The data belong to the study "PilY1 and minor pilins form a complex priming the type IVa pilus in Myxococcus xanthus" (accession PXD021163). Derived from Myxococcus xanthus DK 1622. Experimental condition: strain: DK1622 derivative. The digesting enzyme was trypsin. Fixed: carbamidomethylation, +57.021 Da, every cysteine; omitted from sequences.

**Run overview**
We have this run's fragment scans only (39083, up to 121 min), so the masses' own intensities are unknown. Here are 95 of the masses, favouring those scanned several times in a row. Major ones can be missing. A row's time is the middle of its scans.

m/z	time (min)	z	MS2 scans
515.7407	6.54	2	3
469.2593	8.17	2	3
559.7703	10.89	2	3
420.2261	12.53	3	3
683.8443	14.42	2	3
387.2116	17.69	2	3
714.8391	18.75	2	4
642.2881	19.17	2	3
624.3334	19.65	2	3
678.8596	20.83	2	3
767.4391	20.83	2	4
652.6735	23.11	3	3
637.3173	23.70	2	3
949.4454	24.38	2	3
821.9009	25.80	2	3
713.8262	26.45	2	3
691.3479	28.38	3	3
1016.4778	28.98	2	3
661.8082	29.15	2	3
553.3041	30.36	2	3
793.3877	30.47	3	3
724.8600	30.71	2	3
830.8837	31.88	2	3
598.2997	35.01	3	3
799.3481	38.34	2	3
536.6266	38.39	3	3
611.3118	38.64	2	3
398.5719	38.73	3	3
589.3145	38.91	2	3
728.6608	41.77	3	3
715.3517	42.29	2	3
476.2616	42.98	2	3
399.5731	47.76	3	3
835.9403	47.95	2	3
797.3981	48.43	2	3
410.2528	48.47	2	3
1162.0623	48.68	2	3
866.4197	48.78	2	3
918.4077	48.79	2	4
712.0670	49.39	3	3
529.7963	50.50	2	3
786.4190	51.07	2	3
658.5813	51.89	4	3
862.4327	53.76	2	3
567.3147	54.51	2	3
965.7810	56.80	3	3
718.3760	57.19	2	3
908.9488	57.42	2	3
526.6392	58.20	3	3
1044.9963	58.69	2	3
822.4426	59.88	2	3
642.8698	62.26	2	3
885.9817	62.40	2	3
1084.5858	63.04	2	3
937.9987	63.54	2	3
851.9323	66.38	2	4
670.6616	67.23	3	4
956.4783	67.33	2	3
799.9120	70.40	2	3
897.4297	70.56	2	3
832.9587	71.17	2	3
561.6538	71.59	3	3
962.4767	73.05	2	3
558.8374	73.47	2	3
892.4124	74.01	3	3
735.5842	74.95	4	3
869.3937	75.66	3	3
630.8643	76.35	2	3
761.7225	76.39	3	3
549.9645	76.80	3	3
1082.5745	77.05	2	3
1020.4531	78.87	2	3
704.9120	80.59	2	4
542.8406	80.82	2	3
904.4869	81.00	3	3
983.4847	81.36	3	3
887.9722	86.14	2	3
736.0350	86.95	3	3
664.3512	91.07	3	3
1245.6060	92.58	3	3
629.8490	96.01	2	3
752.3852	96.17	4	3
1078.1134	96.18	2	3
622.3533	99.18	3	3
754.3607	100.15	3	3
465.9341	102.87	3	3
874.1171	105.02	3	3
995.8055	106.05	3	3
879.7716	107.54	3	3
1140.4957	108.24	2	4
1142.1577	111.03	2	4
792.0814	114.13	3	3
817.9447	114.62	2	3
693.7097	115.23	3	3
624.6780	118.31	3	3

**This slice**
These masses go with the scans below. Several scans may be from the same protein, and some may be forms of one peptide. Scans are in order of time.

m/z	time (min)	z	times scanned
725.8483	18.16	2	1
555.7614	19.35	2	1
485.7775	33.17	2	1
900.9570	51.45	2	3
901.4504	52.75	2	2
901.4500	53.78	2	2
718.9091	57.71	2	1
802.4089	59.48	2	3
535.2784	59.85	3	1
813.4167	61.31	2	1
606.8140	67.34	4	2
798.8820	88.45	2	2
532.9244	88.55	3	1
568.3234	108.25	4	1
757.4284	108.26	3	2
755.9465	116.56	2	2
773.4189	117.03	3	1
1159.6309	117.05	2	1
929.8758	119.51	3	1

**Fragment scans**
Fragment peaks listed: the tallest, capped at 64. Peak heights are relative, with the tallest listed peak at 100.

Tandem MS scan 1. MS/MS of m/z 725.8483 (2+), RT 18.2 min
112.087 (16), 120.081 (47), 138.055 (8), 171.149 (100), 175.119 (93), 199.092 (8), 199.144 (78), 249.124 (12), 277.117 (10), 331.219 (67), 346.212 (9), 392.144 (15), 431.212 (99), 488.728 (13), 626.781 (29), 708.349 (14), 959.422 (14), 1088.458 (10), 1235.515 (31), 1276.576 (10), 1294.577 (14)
Fragment matches: 175.12 [y_1 +R] | 331.22 [y_2 +R] | 431.21 [y_7++] | 488.73 [y_8++ +D] | 626.78 [y_10++ +FE] | 199.14 [b_2 +VV] | 346.21 [b_3 +F] | 1276.58 [b_11] | 959.42 [y_8-NH3] | 1088.46 [y_9-NH3] | 1235.52 [y_10-NH3] | 171.15 [a_2] | 249.12 [internal FE-CO] | 277.12 [internal FE] | 392.14 [internal FED] | 112.09 [immonium R-NH3] | 120.08 [immonium F]
Possible peptides: {"VVFEDEQSGERR": 0.99}

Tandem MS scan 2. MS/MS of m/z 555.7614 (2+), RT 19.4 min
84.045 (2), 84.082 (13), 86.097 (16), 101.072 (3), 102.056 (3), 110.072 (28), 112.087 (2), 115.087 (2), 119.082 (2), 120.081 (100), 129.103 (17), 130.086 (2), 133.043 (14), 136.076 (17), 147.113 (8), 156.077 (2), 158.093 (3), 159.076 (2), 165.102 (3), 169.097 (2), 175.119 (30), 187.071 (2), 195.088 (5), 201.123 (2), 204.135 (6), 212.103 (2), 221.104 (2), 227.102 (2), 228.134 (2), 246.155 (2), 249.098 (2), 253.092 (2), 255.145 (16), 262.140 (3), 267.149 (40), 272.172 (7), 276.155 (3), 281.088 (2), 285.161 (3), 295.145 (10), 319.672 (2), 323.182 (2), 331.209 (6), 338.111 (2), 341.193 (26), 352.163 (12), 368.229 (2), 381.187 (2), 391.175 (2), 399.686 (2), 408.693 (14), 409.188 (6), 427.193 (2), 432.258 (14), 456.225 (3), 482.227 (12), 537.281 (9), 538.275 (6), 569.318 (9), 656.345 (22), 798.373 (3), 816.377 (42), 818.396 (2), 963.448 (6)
Fragment matches: 175.12 [y_1 +R] | 331.21 [y_3 +GV] | 432.26 [y_4 +T] | 569.32 [y_5 +H] | 285.16 [y_5++] | 656.35 [y_6 +S] | 816.38 [y_7 +C] | 408.69 [y_7++] | 963.45 [y_8 +F] | 482.23 [y_8++] | 295.15 [b_2 +FF] | 158.09 [y_1-NH3] | 276.16 [y_5-H2O++] | 319.67 [y_6-H2O++] | 798.37 [y_7-H2O] | 399.69 [y_7-H2O++] | 267.15 [a_2] | 159.08 [internal TG] | 110.07 [immonium H] | 112.09 [immonium R-NH3] | 120.08 [immonium F] | 133.04 [immonium C(cam)]
Possible peptides: {"FFCSHTGVR": 0.99}

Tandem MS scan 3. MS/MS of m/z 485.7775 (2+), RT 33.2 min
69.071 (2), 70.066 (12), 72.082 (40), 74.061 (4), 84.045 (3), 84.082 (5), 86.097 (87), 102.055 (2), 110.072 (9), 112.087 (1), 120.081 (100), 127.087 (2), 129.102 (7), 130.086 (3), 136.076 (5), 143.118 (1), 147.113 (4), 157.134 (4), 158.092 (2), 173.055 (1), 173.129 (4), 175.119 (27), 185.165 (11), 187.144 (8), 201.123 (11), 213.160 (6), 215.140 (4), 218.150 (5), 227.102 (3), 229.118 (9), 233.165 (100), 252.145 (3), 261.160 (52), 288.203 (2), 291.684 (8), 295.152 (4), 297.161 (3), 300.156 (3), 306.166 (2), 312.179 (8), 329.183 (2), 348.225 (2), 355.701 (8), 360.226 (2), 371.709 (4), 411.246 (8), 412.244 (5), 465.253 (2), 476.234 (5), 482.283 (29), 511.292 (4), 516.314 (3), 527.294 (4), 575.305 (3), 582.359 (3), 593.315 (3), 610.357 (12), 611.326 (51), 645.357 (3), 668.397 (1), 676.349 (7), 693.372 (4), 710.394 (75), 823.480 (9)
Fragment matches: 175.12 [y_1 +R] | 312.18 [y_2 +H] | 411.25 [y_3 +V] | 482.28 [y_4 +A] | 611.33 [y_5 +E] | 306.17 [y_5++] | 710.39 [y_6 +V] | 355.70 [y_6++] | 823.48 [y_7 +L] | 412.24 [y_7++] | 261.16 [b_2 +FL] | 360.23 [b_3 +V] | 158.09 [y_1-NH3] | 295.15 [y_2-NH3] | 465.25 [y_4-NH3] | 593.32 [y_5-H2O] | 297.16 [y_5-H2O++] | 693.37 [y_6-NH3] | 233.17 [a_2] | 185.17 [internal LV-CO] | 201.12 [internal VE-CO] | 213.16 [internal LV] | 229.12 [internal VE] | 300.16 [internal VEA] | 72.08 [immonium V] | 84.05 [immonium E-H2O] | 86.10 [immonium L/I] | 102.06 [immonium E] | 110.07 [immonium H] | 112.09 [immonium R-NH3] | 120.08 [immonium F]
Possible peptides: {"FLVEAVHR": 0.99}

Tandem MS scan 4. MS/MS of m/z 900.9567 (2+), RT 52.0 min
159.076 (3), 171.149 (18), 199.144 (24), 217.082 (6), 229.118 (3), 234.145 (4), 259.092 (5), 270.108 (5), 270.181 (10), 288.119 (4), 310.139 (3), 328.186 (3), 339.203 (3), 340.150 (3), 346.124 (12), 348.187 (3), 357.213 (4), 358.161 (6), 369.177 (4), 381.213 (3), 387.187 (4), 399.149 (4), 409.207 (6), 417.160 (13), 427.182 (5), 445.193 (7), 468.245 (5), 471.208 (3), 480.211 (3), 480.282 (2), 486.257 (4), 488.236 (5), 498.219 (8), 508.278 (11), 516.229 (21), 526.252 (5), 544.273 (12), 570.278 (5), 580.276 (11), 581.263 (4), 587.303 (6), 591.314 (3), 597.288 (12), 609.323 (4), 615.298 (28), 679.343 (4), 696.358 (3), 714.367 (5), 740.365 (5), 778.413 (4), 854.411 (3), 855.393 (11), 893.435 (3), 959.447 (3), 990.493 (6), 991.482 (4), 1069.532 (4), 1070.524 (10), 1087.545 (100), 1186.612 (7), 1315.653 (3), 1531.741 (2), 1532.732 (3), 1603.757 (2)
Fragment matches: 234.15 [y_2 +SK] | 348.19 [y_3 +N] | 580.28 [y_5 +TM] | 679.34 [y_6 +V] | 778.41 [y_7 +V] | 893.44 [y_8 +D] | 990.49 [y_9 +P] | 1087.55 [y_10 +P] | 544.27 [y_10++] | 1186.61 [y_11 +V] | 1315.65 [y_12 +E] | 1531.74 [y_14 +SE] | 199.14 [b_2 +VV] | 270.18 [b_3 +A] | 357.21 [b_4 +S] | 486.26 [b_5 +E] | 615.30 [b_6 +E] | 714.37 [b_7 +V] | 1069.53 [y_10-H2O] | 1070.52 [y_10-NH3] | 339.20 [b_4-H2O] | 468.25 [b_5-H2O] | 597.29 [b_6-H2O] | 696.36 [b_7-H2O] | 171.15 [a_2] | 587.30 [a_6] | 159.08 [internal AS] | 217.08 [internal SE] | 229.12 [internal EV] | 259.09 [internal EE] | 270.11 [internal ASE-H2O] | 288.12 [internal ASE] | 310.14 [internal PPD] | 340.15 [internal EEV-H2O] | 346.12 [internal SEE] | 358.16 [internal EEV] | 387.19 [internal VASE] | 409.21 [internal VPPD] | 417.16 [internal ASEE] | 445.19 [internal SEEV] | 508.28 [internal PPDVV] | 609.32 [internal PPDVVT] | 1532.73 [y_14 13C]
Possible peptides: {"VVASEEVPPDVVTMNSK": 0.99}

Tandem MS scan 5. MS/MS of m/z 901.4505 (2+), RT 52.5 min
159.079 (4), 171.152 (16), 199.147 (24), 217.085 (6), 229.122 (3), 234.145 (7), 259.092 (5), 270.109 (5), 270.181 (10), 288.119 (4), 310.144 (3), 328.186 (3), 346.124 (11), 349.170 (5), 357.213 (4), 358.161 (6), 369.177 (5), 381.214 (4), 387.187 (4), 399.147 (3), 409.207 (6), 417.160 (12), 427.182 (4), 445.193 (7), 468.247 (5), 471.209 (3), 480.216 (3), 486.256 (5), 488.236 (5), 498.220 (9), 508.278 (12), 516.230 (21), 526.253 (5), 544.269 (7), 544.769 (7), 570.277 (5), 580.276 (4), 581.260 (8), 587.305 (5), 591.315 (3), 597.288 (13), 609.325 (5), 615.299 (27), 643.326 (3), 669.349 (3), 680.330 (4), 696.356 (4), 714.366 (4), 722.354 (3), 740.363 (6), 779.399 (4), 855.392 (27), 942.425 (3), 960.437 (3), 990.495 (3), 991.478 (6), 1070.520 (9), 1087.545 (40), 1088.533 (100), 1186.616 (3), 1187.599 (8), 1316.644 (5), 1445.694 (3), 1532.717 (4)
Against scan 4, the neutral mass is about 0.99 Da heavier. Recurring here: scan 4's b_2, b_3, b_4, b_5, b_6, b_7 and y_2. Shifted by that mass: that scan's y_3 to 349.17, y_5 to 581.26, y_6 to 680.33, y_7 to 779.40, y_9 to 991.48.
Fragment matches: 234.15 [y_2 +SK] | 349.17 [y_3 +N(+0.98)] | 480.22 [y_4 +M] | 581.26 [y_5 +T] | 680.33 [y_6 +V] | 779.40 [y_7 +V] | 991.48 [y_9 +PD] | 1088.53 [y_10 +P] | 544.77 [y_10++] | 1187.60 [y_11 +V] | 1316.64 [y_12 +E] | 1445.69 [y_13 +E] | 1532.72 [y_14 +S] | 199.15 [b_2 +VV] | 270.18 [b_3 +A] | 357.21 [b_4 +S] | 486.26 [b_5 +E] | 615.30 [b_6 +E] | 714.37 [b_7 +V] | 1070.52 [y_10-H2O] | 468.25 [b_5-H2O] | 597.29 [b_6-H2O] | 696.36 [b_7-H2O] | 171.15 [a_2] | 587.31 [a_6] | 259.09 [internal EE] | 270.11 [internal ASE-H2O] | 288.12 [internal ASE] | 346.12 [internal SEE] | 358.16 [internal EEV] | 387.19 [internal VASE] | 409.21 [internal VPPD] | 417.16 [internal ASEE] | 445.19 [internal SEEV] | 508.28 [internal PPDVV] | 609.33 [internal PPDVVT]
Possible peptides: {"VVASEEVPPDVVTMN(+0.98)SK": 0.99}

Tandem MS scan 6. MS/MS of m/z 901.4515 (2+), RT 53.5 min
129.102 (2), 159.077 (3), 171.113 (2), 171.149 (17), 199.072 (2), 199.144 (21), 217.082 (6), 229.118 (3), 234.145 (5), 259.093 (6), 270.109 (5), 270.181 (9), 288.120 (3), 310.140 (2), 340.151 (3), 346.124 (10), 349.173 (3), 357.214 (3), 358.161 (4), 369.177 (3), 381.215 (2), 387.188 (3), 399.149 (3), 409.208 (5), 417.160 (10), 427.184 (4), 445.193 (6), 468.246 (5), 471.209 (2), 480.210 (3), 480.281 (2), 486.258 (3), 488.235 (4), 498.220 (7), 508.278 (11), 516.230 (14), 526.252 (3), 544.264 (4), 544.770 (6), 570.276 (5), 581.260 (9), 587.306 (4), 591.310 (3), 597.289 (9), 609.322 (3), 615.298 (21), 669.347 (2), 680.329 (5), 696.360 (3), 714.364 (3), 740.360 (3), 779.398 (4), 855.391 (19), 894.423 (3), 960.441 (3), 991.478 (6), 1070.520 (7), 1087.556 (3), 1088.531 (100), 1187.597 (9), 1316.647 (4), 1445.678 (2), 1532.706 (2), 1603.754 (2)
The same precursor as scan 5. Shared peaks include scan 5's y_7, y_9, y_10, y_10++, y_11, y_12, y_13 and y_14.
Fragment matches: 234.15 [y_2 +SK] | 349.17 [y_3 +N(+0.98)] | 480.21 [y_4 +M] | 581.26 [y_5 +T] | 680.33 [y_6 +V] | 779.40 [y_7 +V] | 894.42 [y_8 +D] | 991.48 [y_9 +P] | 1088.53 [y_10 +P] | 544.77 [y_10++] | 1187.60 [y_11 +V] | 1316.65 [y_12 +E] | 1445.68 [y_13 +E] | 1532.71 [y_14 +S] | 1603.75 [y_15 +A] | 199.14 [b_2 +VV] | 270.18 [b_3 +A] | 357.21 [b_4 +S] | 486.26 [b_5 +E] | 615.30 [b_6 +E] | 714.36 [b_7 +V] | 129.10 [y_1-H2O] | 1070.52 [y_10-H2O] | 468.25 [b_5-H2O] | 597.29 [b_6-H2O] | 696.36 [b_7-H2O] | 171.15 [a_2] | 587.31 [a_6] | 159.08 [internal AS] | 171.11 [internal VA] | 199.07 [internal SE-H2O] | 217.08 [internal SE] | 229.12 [internal EV] | 259.09 [internal EE] | 270.11 [internal ASE-H2O] | 288.12 [internal ASE] | 310.14 [internal PPD] | 340.15 [internal EEV-H2O] | 346.12 [internal SEE] | 358.16 [internal EEV] | 387.19 [internal VASE] | 409.21 [internal VPPD] | 417.16 [internal ASEE] | 445.19 [internal SEEV] | 508.28 [internal PPDVV] | 609.32 [internal PPDVVT]
Possible peptides: {"VVASEEVPPDVVTMN(+0.98)SK": 0.99}

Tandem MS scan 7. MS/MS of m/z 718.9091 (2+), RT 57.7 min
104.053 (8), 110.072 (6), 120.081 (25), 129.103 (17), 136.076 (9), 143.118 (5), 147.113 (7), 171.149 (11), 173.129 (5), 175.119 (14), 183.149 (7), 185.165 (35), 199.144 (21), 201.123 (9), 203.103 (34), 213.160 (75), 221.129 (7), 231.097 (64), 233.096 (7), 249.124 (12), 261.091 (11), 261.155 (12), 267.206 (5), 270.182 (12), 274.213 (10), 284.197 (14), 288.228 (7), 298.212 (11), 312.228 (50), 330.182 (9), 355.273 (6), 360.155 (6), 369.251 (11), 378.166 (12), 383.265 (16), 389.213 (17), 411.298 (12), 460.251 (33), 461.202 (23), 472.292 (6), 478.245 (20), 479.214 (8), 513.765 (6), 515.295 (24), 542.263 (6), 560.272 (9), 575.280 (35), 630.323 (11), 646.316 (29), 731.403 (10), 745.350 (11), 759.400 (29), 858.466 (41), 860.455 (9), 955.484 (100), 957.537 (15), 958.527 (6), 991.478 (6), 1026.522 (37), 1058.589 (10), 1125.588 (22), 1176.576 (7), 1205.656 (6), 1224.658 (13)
Fragment matches: 175.12 [y_1 +R] | 515.30 [y_5] | 630.32 [y_6 +D] | 745.35 [y_7 +D] | 955.48 [y_9 +PI] | 478.25 [y_9++] | 1026.52 [y_10 +A] | 513.77 [y_10++] | 1125.59 [y_11 +V] | 1224.66 [y_12 +V] | 213.16 [b_2 +IV] | 312.23 [b_3 +V] | 411.30 [b_4 +V] | 185.17 [a_2] | 270.18 [internal VVA] | 298.21 [internal VVV] | 369.25 [internal VVVA]
Possible peptides: {"IVVVAPIDDTPAAR": 0.99}

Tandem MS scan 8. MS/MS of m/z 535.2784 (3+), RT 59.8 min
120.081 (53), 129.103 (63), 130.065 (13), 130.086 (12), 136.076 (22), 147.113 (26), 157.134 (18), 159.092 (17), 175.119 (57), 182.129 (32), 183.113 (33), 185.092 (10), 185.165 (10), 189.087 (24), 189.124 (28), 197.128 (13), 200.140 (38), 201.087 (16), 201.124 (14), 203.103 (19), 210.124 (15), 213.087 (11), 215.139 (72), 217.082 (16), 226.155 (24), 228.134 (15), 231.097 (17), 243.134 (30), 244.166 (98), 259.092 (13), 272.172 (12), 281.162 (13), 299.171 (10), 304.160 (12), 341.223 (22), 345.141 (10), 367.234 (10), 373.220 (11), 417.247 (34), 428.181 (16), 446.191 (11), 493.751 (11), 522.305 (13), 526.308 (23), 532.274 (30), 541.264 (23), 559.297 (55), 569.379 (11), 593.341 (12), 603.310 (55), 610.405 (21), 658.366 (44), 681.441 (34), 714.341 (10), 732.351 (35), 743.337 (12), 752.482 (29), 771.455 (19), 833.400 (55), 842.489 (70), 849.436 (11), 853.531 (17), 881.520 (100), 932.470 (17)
Fragment matches: 175.12 [y_1 +R] | 304.16 [y_2 +E] | 417.25 [y_3 +L] | 532.27 [y_4 +D] | 603.31 [y_5 +A] | 732.35 [y_6 +E] | 833.40 [y_7 +T] | 932.47 [y_8 +V] | 217.08 [b_2 +SE] | 345.14 [b_3 +Q] | 446.19 [b_4 +T] | 714.34 [y_6-H2O] | 428.18 [b_4-H2O] | 541.26 [b_5-H2O] | 189.09 [a_2]
Possible peptides: {"SEQTLIVTEADLER": 0.99}
Another precursor seems to contribute: QVALVWTPR/2 at m/z 535.31, with 228.13 [b_2] | 272.17 [y_2] | 299.17 [b_3] | 373.22 [y_3] | 559.30 [y_4] | 658.37 [y_5] | 771.46 [y_6] | 842.49 [y_7]

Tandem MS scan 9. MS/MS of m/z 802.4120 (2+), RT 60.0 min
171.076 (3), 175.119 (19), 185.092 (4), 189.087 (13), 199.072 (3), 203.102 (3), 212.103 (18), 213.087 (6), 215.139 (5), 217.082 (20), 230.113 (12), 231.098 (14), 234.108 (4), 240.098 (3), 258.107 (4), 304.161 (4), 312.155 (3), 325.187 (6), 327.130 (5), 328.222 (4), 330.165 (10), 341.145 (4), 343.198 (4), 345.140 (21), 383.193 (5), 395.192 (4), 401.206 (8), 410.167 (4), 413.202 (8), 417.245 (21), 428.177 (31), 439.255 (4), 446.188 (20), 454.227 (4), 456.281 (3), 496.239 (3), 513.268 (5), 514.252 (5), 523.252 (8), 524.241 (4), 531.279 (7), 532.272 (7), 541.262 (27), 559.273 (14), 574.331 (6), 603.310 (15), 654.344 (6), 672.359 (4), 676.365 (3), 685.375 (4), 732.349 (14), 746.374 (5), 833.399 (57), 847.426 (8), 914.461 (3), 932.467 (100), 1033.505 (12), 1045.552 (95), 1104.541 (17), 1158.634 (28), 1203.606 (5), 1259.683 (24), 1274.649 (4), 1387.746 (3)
Same neutral mass as scan 8, at another charge and at about the same time. Recurring here: that scan's y_1, y_2, y_3, y_4, y_5, y_6, y_7 and y_8.
Fragment matches: 175.12 [y_1 +R] | 304.16 [y_2 +E] | 417.25 [y_3 +L] | 532.27 [y_4 +D] | 603.31 [y_5 +A] | 732.35 [y_6 +E] | 833.40 [y_7 +T] | 932.47 [y_8 +V] | 1045.55 [y_9 +I] | 1158.63 [y_10 +L] | 1259.68 [y_11 +T] | 1387.75 [y_12 +Q] | 217.08 [b_2 +SE] | 345.14 [b_3 +Q] | 446.19 [b_4 +T] | 559.27 [b_5 +L] | 672.36 [b_6 +I] | 914.46 [y_8-H2O] | 685.38 [y_12-H2O++] | 199.07 [b_2-H2O] | 327.13 [b_3-H2O] | 428.18 [b_4-H2O] | 541.26 [b_5-H2O] | 654.34 [b_6-H2O] | 189.09 [a_2] | 531.28 [a_5] | 212.10 [internal QT-H2O] | 215.14 [internal TL] | 230.11 [internal QT] | 240.10 [internal EQ-H2O] | 258.11 [internal EQ] | 325.19 [internal QTL-H2O] | 328.22 [internal TLI] | 343.20 [internal QTL] | 456.28 [internal QTLI]
Possible peptides: {"SEQTLIVTEADLER": 0.99}
Another precursor seems to contribute: TEVAVAWTGDISQAR/2 at m/z 802.41, with 231.10 [b_2] | 330.17 [b_3] | 401.21 [b_4] | 574.33 [y_5] | 746.37 [y_7] | 847.43 [y_8] | 1033.51 [y_9] | 1104.54 [y_10] | 1203.61 [y_11] | 1274.65 [y_12]

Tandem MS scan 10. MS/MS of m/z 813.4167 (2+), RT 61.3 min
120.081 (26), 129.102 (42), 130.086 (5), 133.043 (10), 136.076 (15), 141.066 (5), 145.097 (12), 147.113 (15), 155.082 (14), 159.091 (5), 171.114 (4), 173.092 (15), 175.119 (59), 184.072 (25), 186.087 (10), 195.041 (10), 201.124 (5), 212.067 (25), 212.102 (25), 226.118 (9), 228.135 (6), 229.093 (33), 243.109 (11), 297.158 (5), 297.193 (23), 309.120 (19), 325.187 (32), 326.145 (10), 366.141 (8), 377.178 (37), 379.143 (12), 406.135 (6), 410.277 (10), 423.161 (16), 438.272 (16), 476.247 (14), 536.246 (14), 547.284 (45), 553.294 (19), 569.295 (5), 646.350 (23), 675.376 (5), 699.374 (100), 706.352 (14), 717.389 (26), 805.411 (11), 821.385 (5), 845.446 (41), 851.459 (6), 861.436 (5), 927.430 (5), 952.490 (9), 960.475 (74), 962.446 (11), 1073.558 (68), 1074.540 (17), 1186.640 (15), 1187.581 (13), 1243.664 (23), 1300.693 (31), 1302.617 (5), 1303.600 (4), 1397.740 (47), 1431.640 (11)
Fragment matches: 175.12 [y_1 +R] | 377.18 [y_3 +SD] | 476.25 [y_4 +V] | 547.28 [y_5 +A] | 646.35 [y_6 +V] | 717.39 [y_7 +A] | 845.45 [y_8 +Q] | 960.48 [y_9 +D] | 1073.56 [y_10 +L] | 1186.64 [y_11 +L] | 1243.66 [y_12 +G] | 1300.69 [y_13 +G] | 1397.74 [y_14 +P] | 699.37 [y_14++] | 229.09 [b_2 +NN] | 326.15 [b_3 +P] | 212.07 [b_2-NH3] | 309.12 [b_3-NH3] | 366.14 [b_4-NH3] | 423.16 [b_5-NH3] | 536.25 [b_6-NH3] | 155.08 [internal PG] | 171.11 [internal GL] | 212.10 [internal NP] | 228.14 [internal GGL] | 325.19 [internal PGGL] | 438.27 [internal PGGLL] | 553.29 [internal PGGLLD]
Possible peptides: {"NNPGGLLDQAVAVSDR": 0.99}

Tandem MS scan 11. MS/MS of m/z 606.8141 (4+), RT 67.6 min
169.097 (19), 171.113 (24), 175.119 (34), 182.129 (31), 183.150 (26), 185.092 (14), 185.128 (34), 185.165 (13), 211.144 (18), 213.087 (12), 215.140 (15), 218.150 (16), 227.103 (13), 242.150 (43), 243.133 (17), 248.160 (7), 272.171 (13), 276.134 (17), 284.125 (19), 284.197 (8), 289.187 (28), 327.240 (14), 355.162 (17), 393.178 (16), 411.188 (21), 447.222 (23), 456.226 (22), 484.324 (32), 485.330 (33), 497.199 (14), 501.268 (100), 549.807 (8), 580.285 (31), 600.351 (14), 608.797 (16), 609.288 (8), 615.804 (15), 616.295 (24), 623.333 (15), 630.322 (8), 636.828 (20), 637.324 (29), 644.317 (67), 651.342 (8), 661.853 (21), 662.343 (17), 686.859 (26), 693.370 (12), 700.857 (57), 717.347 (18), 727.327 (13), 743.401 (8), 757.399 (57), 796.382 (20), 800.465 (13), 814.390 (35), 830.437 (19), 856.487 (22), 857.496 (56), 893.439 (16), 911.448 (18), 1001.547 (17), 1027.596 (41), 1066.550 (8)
Fragment matches: 218.15 [y_2 +AK] | 289.19 [y_3 +A] | 501.27 [y_5 +PD] | 616.30 [y_6 +D] | 717.35 [y_7 +T] | 814.39 [y_8 +P] | 911.45 [y_9 +P] | 456.23 [y_9++] | 355.16 [b_4] | 615.80 [b_12++] | 644.32 [b_13++ +G] | 700.86 [b_14++ +I] | 757.40 [b_15++ +L] | 796.38 [y_8-H2O] | 893.44 [y_9-H2O] | 447.22 [y_9-H2O++] | 284.13 [internal GPE] | 284.20 [internal GIL] | 411.19 [internal PPTD]
Possible peptides: {"AGPEGHIFNLGHGILPPTDPDAAK": 0.90}

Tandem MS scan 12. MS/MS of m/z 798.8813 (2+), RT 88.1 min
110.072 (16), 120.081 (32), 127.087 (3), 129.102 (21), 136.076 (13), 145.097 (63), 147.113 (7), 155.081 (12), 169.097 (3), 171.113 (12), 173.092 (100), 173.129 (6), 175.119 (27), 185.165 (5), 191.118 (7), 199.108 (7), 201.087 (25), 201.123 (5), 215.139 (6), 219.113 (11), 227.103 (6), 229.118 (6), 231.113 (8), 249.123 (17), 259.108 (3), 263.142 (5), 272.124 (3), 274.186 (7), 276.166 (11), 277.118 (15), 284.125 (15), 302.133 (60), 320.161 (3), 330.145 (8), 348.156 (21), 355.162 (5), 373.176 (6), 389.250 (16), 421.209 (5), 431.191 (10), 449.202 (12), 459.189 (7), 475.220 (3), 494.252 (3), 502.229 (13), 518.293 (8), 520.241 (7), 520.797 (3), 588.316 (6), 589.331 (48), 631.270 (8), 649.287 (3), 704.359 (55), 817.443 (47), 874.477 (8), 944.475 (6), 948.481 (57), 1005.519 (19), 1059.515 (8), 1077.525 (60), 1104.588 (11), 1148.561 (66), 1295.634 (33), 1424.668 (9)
Fragment matches: 175.12 [y_1 +R] | 276.17 [y_2 +T] | 389.25 [y_3 +L] | 518.29 [y_4 +E] | 589.33 [y_5 +A] | 704.36 [y_6 +D] | 817.44 [y_7 +L] | 948.48 [y_8 +M] | 1077.53 [y_9 +E] | 1148.56 [y_10 +A] | 1295.63 [y_11 +F] | 1424.67 [y_12 +E] | 173.09 [b_2 +TA] | 302.13 [b_3 +E] | 449.20 [b_4 +F] | 520.24 [b_5 +A] | 649.29 [b_6 +E] | 1059.52 [y_9-H2O] | 155.08 [b_2-H2O] | 284.13 [b_3-H2O] | 431.19 [b_4-H2O] | 502.23 [b_5-H2O] | 631.27 [b_6-H2O] | 145.10 [a_2] | 421.21 [a_4] | 191.12 [internal FA-CO] | 201.09 [internal AE] | 201.12 [internal LD-CO] | 215.14 [internal LT] | 219.11 [internal FA] | 229.12 [internal LD] | 249.12 [internal EF-CO] | 259.11 [internal EF-H2O] | 277.12 [internal EF] | 330.15 [internal AEF-H2O] | 348.16 [internal AEF] | 120.08 [immonium F]
Possible peptides: {"TAEFAEMLDAELTR": 0.99}
Another precursor seems to contribute: WGLHVMGLFGPEVR/2 at m/z 799.42, with 274.19 [y_2] | 494.25 [b_4] | 874.48 [y_8] | 1005.52 [y_9] | 1104.59 [y_10]

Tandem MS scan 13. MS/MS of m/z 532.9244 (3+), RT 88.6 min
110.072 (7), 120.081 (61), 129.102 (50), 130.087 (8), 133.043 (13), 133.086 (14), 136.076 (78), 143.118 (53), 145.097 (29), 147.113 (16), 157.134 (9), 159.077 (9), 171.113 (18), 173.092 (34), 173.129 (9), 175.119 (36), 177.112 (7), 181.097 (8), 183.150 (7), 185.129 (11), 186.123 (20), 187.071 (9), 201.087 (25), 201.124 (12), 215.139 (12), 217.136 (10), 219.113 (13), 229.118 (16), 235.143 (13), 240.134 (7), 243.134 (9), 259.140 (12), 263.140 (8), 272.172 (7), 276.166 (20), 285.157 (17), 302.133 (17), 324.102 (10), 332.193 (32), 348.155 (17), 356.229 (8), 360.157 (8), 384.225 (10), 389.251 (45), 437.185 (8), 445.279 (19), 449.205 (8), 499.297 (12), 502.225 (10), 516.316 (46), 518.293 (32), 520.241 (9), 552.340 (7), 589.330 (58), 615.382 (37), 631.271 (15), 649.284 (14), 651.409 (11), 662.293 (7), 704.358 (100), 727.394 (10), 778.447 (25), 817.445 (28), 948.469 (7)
Same neutral mass as scan 12, in a different charge state and at about the same time. Shared peaks include that scan's b_6, y_1, y_2, y_3, y_4, y_5, y_6 and y_7.
Fragment matches: 175.12 [y_1 +R] | 276.17 [y_2 +T] | 389.25 [y_3 +L] | 518.29 [y_4 +E] | 589.33 [y_5 +A] | 704.36 [y_6 +D] | 817.45 [y_7 +L] | 173.09 [b_2 +TA] | 302.13 [b_3 +E] | 449.21 [b_4 +F] | 520.24 [b_5 +A] | 649.28 [b_6 +E] | 259.14 [y_2-NH3] | 186.12 [y_3-H2O++] | 502.23 [b_5-H2O] | 631.27 [b_6-H2O] | 145.10 [a_2] | 159.08 [internal DA-CO] | 187.07 [internal DA] | 201.09 [internal AE] | 201.12 [internal LD-CO] | 215.14 [internal LT] | 219.11 [internal FA] | 229.12 [internal LD] | 243.13 [internal EL] | 348.16 [internal AEF] | 360.16 [internal MLD] | 120.08 [immonium F]
Possible peptides: {"TAEFAEMLDAELTR": 0.99}
Another precursor seems to contribute: GLNVYCIYVAIGQK/3 at m/z 533.29, with 147.11 [y_1] | 171.11 [b_2] | 285.16 [b_3] | 332.19 [y_3] | 384.23 [b_4] | 445.28 [y_4] | 516.32 [y_5] | 615.38 [y_6] | 778.45 [y_7]

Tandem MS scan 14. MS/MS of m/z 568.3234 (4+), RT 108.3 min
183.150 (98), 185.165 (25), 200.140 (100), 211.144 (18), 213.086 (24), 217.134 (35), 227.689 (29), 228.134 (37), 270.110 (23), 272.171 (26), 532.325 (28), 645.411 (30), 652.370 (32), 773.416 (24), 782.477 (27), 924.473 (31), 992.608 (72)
Fragment matches: 272.17 [y_2 +PR] | 532.33 [y_4 +FL] | 645.41 [y_5 +L] | 782.48 [y_6 +H] | 992.61 [y_8 +PL] | 652.37 [b_7] | 185.17 [a_2] | 270.11 [internal GPD]
Possible peptides: {"VLGPDVAVQGNLDPLHLFLPR": 0.90}

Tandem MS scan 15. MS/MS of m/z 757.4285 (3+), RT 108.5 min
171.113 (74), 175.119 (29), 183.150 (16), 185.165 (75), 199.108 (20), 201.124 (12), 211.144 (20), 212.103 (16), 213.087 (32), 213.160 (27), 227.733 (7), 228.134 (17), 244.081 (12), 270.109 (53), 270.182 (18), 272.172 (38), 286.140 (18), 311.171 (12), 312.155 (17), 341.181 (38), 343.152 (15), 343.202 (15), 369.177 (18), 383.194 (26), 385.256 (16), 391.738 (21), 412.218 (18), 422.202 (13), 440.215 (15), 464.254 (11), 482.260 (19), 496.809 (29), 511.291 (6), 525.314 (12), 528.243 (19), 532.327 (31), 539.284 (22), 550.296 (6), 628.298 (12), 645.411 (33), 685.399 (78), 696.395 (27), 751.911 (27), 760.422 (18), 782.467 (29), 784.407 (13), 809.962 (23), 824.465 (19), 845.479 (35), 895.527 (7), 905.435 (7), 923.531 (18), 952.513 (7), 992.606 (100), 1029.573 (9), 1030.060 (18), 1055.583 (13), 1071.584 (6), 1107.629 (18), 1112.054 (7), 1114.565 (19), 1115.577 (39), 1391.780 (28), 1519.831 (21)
Same neutral mass as scan 14, in a different charge state and at about the same time. The peaks in common include that scan's y_2, y_4, y_5, y_6 and y_8.
Fragment matches: 175.12 [y_1 +R] | 272.17 [y_2 +P] | 385.26 [y_3 +L] | 532.33 [y_4 +F] | 645.41 [y_5 +L] | 782.47 [y_6 +H] | 391.74 [y_6++] | 992.61 [y_8 +PL] | 496.81 [y_8++] | 1107.63 [y_9 +D] | 1391.78 [y_12 +GNL] | 696.40 [y_12++] | 1519.83 [y_13 +Q] | 760.42 [y_13++] | 809.96 [y_14++ +V] | 845.48 [y_15++ +A] | 952.51 [y_17++ +DV] | 1029.57 [y_19++ +GP] | 213.16 [b_2 +VL] | 270.18 [b_3 +G] | 482.26 [b_5 +PD] | 751.91 [y_13-NH3++] | 464.25 [b_5-H2O] | 185.17 [a_2] | 171.11 [internal LG] | 183.15 [internal PL-CO] | 211.14 [internal PL] | 213.09 [internal PD] | 228.13 [internal VQ] | 270.11 [internal GPD] | 286.14 [internal DVA] | 312.16 [internal PDV] | 369.18 [internal GPDV] | 383.19 [internal LGPD] | 440.22 [internal NLDP]
Possible peptides: {"VLGPDVAVQGNLDPLHLFLPR": 0.99}
Another precursor seems to contribute: TSEPNVYAVGDIIPTPMLAHMASAECVVAVEHIAGK/5 at m/z 756.38, with 525.31 [y_5] | 628.30 [b_6] | 824.47 [y_8] | 923.53 [y_9]

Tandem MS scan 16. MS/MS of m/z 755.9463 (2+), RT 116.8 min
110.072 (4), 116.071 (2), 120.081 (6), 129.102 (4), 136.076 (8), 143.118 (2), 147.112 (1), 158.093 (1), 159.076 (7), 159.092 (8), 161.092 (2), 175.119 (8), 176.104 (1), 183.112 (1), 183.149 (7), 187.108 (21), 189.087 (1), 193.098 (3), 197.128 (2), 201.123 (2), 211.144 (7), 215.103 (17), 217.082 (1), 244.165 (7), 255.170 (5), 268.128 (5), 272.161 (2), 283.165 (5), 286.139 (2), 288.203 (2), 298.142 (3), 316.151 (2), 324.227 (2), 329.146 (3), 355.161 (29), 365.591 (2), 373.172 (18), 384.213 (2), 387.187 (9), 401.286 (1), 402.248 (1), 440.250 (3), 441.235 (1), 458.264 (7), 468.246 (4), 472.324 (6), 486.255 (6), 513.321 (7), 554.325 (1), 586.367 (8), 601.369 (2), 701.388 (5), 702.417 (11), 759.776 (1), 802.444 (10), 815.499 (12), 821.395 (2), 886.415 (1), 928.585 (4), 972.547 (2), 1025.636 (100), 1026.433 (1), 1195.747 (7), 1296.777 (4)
Fragment matches: 175.12 [y_1 +R] | 288.20 [y_2 +L] | 401.29 [y_3 +L] | 472.32 [y_4 +A] | 601.37 [y_5 +E] | 702.42 [y_6 +T] | 815.50 [y_7 +L] | 928.59 [y_8 +L] | 1025.64 [y_9 +P] | 513.32 [y_9++] | 1195.75 [y_11 +GL] | 215.10 [b_2 +DV] | 316.15 [b_3 +T] | 373.17 [b_4 +G] | 486.26 [b_5 +L] | 158.09 [y_1-NH3] | 298.14 [b_3-H2O] | 355.16 [b_4-H2O] | 468.25 [b_5-H2O] | 187.11 [a_2] | 458.26 [a_5] | 159.08 [internal TG] | 183.11 [internal VT-H2O] | 183.15 [internal LP-CO] | 201.12 [internal VT] | 211.14 [internal LP] | 272.16 [internal TGL] | 324.23 [internal LPL]
Possible peptides: {"DVTGLPLLTEALLR": 0.99}
Another precursor seems to contribute: STWNFHLGGEYGITDALQVR/3 at m/z 755.37, with 189.09 [b_2] | 402.25 [y_3] | 586.37 [y_5] | 802.44 [y_7] | 886.42 [b_7] | 972.55 [y_9]

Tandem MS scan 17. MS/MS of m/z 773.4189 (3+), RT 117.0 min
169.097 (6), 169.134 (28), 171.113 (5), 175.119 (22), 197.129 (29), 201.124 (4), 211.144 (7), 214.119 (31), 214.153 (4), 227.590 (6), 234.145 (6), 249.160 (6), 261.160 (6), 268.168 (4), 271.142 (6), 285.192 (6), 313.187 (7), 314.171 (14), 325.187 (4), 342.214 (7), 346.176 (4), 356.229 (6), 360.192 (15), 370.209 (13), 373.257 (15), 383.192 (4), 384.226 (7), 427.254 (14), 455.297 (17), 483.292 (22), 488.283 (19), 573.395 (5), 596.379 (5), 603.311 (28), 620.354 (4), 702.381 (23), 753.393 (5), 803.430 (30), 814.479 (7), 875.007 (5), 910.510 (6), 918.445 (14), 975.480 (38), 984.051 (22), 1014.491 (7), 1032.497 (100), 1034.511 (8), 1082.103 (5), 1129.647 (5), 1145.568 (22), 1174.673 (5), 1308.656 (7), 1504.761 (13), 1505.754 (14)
Fragment matches: 175.12 [y_1 +R] | 373.26 [y_3 +VV] | 488.28 [y_4 +D] | 603.31 [y_5 +D] | 702.38 [y_6 +V] | 803.43 [y_7 +T] | 918.45 [y_8 +D] | 975.48 [y_9 +G] | 1032.50 [y_10 +G] | 1145.57 [y_11 +L] | 1308.66 [y_12 +Y] | 1504.76 [y_14 +PV] | 214.12 [b_3 +GGV] | 313.19 [b_4 +V] | 370.21 [b_5 +G] | 483.29 [b_6 +I] | 596.38 [b_7 +I] | 814.48 [b_9 +FA] | 356.23 [y_3-NH3] | 1014.49 [y_10-H2O] | 285.19 [a_4] | 342.21 [a_5] | 455.30 [a_6] | 169.10 [internal AP] | 169.13 [internal PV-CO] | 171.11 [internal GI] | 197.13 [internal PV] | 201.12 [internal TV] | 261.16 [internal IF] | 268.17 [internal APV] | 314.17 [internal DVV] | 360.19 [internal PVY] | 1505.75 [y_14 13C]
Possible peptides: {"GGVVGIIFAPVYLGGDTVDDVVR": 0.99}

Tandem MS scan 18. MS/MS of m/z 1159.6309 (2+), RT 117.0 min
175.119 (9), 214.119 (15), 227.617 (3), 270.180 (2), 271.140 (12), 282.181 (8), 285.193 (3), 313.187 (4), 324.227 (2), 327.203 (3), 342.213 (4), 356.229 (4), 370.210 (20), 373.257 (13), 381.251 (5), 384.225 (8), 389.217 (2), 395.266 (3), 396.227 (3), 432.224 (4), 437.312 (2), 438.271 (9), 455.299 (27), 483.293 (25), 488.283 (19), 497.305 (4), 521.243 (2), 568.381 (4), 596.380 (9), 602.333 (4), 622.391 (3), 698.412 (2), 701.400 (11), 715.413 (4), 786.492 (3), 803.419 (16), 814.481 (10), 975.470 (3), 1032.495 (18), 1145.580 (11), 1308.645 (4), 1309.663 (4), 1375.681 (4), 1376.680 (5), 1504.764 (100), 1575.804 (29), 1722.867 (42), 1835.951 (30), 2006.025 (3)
Same neutral mass as scan 17, in a different charge state and at about the same time. Recurring here: scan 17's y_3, y_4, y_7, y_9, y_10, y_11, y_12 and y_14.
Fragment matches: 175.12 [y_1 +R] | 373.26 [y_3 +VV] | 488.28 [y_4 +D] | 803.42 [y_7 +TVD] | 975.47 [y_9 +GD] | 1032.50 [y_10 +G] | 1145.58 [y_11 +L] | 1308.65 [y_12 +Y] | 1504.76 [y_14 +PV] | 1575.80 [y_15 +A] | 1722.87 [y_16 +F] | 1835.95 [y_17 +I] | 214.12 [b_3 +GGV] | 313.19 [b_4 +V] | 370.21 [b_5 +G] | 483.29 [b_6 +I] | 596.38 [b_7 +I] | 814.48 [b_9 +FA] | 356.23 [y_3-NH3] | 285.19 [a_4] | 342.21 [a_5] | 455.30 [a_6] | 568.38 [a_7] | 786.49 [a_9] | 270.18 [internal VGI]
Possible peptides: {"GGVVGIIFAPVYLGGDTVDDVVR": 0.90}

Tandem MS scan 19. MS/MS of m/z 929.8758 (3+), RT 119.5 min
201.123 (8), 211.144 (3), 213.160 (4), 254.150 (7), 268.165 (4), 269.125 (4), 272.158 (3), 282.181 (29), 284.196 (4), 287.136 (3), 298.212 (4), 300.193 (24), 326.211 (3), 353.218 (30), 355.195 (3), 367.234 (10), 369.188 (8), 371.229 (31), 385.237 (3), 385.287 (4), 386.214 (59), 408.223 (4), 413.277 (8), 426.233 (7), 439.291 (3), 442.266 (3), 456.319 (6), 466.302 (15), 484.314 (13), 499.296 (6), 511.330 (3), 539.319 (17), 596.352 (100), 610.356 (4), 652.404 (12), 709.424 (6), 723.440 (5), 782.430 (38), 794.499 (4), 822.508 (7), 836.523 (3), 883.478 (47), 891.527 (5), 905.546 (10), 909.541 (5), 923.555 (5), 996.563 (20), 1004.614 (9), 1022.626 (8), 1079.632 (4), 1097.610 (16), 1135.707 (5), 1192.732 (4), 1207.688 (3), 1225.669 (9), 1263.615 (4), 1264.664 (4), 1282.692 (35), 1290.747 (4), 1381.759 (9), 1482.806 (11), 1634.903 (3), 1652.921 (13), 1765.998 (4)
Fragment matches: 386.21 [y_4] | 499.30 [y_5 +L] | 596.35 [y_6 +P] | 782.43 [y_7 +W] | 883.48 [y_8 +T] | 996.56 [y_9 +I] | 1097.61 [y_10 +T] | 1225.67 [y_11 +Q] | 1282.69 [y_12 +G] | 1381.76 [y_13 +V] | 1482.81 [y_14 +T] | 1652.92 [y_16 +GL] | 1766.00 [y_17 +I] | 201.12 [b_2 +IS] | 300.19 [b_3 +V] | 413.28 [b_4 +L] | 484.31 [b_5 +A] | 909.54 [b_10] | 1022.63 [b_11 +L] | 1135.71 [b_12 +I] | 1192.73 [b_13 +G] | 369.19 [y_4-NH3] | 1634.90 [y_16-H2O] | 282.18 [b_3-H2O] | 466.30 [b_5-H2O] | 891.53 [b_10-H2O] | 1004.61 [b_11-H2O] | 456.32 [a_5] | 211.14 [internal PI] | 213.16 [internal VL] | 254.15 [internal SAL-H2O] | 268.17 [internal PIG] | 269.13 [internal GQT-H2O] | 272.16 [internal SAL] | 284.20 [internal VLA] | 287.14 [internal GQT] | 298.21 [internal ALI] | 355.20 [internal PIGS] | 371.23 [internal SVLA] | 426.23 [internal PIGSA] | 539.32 [internal PIGSAL]
Possible peptides: {"ISVLAPIGSALIGLTVGQTITWPLPGGR": 0.98}

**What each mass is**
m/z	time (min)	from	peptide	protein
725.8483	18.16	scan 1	VVFEDEQSGERR	rnk
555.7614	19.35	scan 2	FFCSHTGVR	Peptidase, M19 (Membrane dipeptidase) family (Q1D7A1)
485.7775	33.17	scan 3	FLVEAVHR	hemE
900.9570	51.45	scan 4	VVASEEVPPDVVTMNSK	rnk
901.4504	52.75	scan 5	VVASEEVPPDVVTMN(+0.98)SK	rnk
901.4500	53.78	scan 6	VVASEEVPPDVVTMN(+0.98)SK	rnk
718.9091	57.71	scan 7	IVVVAPIDDTPAAR	Carboxyl-terminal protease family protein (Q1D0E2)
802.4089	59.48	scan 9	SEQTLIVTEADLER	rnk
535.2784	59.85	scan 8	SEQTLIVTEADLER	rnk
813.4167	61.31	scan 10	NNPGGLLDQAVAVSDR	Carboxyl-terminal protease family protein (Q1D0E2)
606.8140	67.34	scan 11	AGPEGHIFNLGHGILPPTDPDAAK	hemE
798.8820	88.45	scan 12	TAEFAEMLDAELTR	rnk
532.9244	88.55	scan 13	TAEFAEMLDAELTR	rnk
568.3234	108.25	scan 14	VLGPDVAVQGNLDPLHLFLPR	hemE
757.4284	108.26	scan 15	VLGPDVAVQGNLDPLHLFLPR	hemE
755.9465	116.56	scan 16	DVTGLPLLTEALLR	Peptidase, M19 (Membrane dipeptidase) family (Q1D7A1)
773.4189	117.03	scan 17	GGVVGIIFAPVYLGGDTVDDVVR	Peptidase, M19 (Membrane dipeptidase) family (Q1D7A1)
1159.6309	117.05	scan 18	GGVVGIIFAPVYLGGDTVDDVVR	Peptidase, M19 (Membrane dipeptidase) family (Q1D7A1)
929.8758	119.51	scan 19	ISVLAPIGSALIGLTVGQTITWPLPGGR	rnk

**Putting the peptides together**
- Scans 1, 4, 5, 6, 8, 9, 12, 13 and 19: 5 peptides of Regulator of nucleoside diphosphate kinase (rnk, Q1D5H4). These scans cover residues 3-16, 29-42, 45-73 and 90-117 of its 138 residues.
- Scans 2, 16, 17 and 18: 3 peptides of Peptidase, M19 (Membrane dipeptidase) family (MXAN_3273, Q1D7A1). These scans cover residues 233-241, 262-284 and 316-329 of its 354 residues.
- Scans 3, 11, 14 and 15: 3 peptides of Uroporphyrinogen decarboxylase (hemE, Q1D1F0). These scans cover residues 271-291 and 305-336 of its 348 residues.
- Scans 7 and 10: 2 peptides of Carboxyl-terminal protease family protein (MXAN_5744, Q1D0E2). These scans cover residues 124-137 and 250-265 of its 458 residues.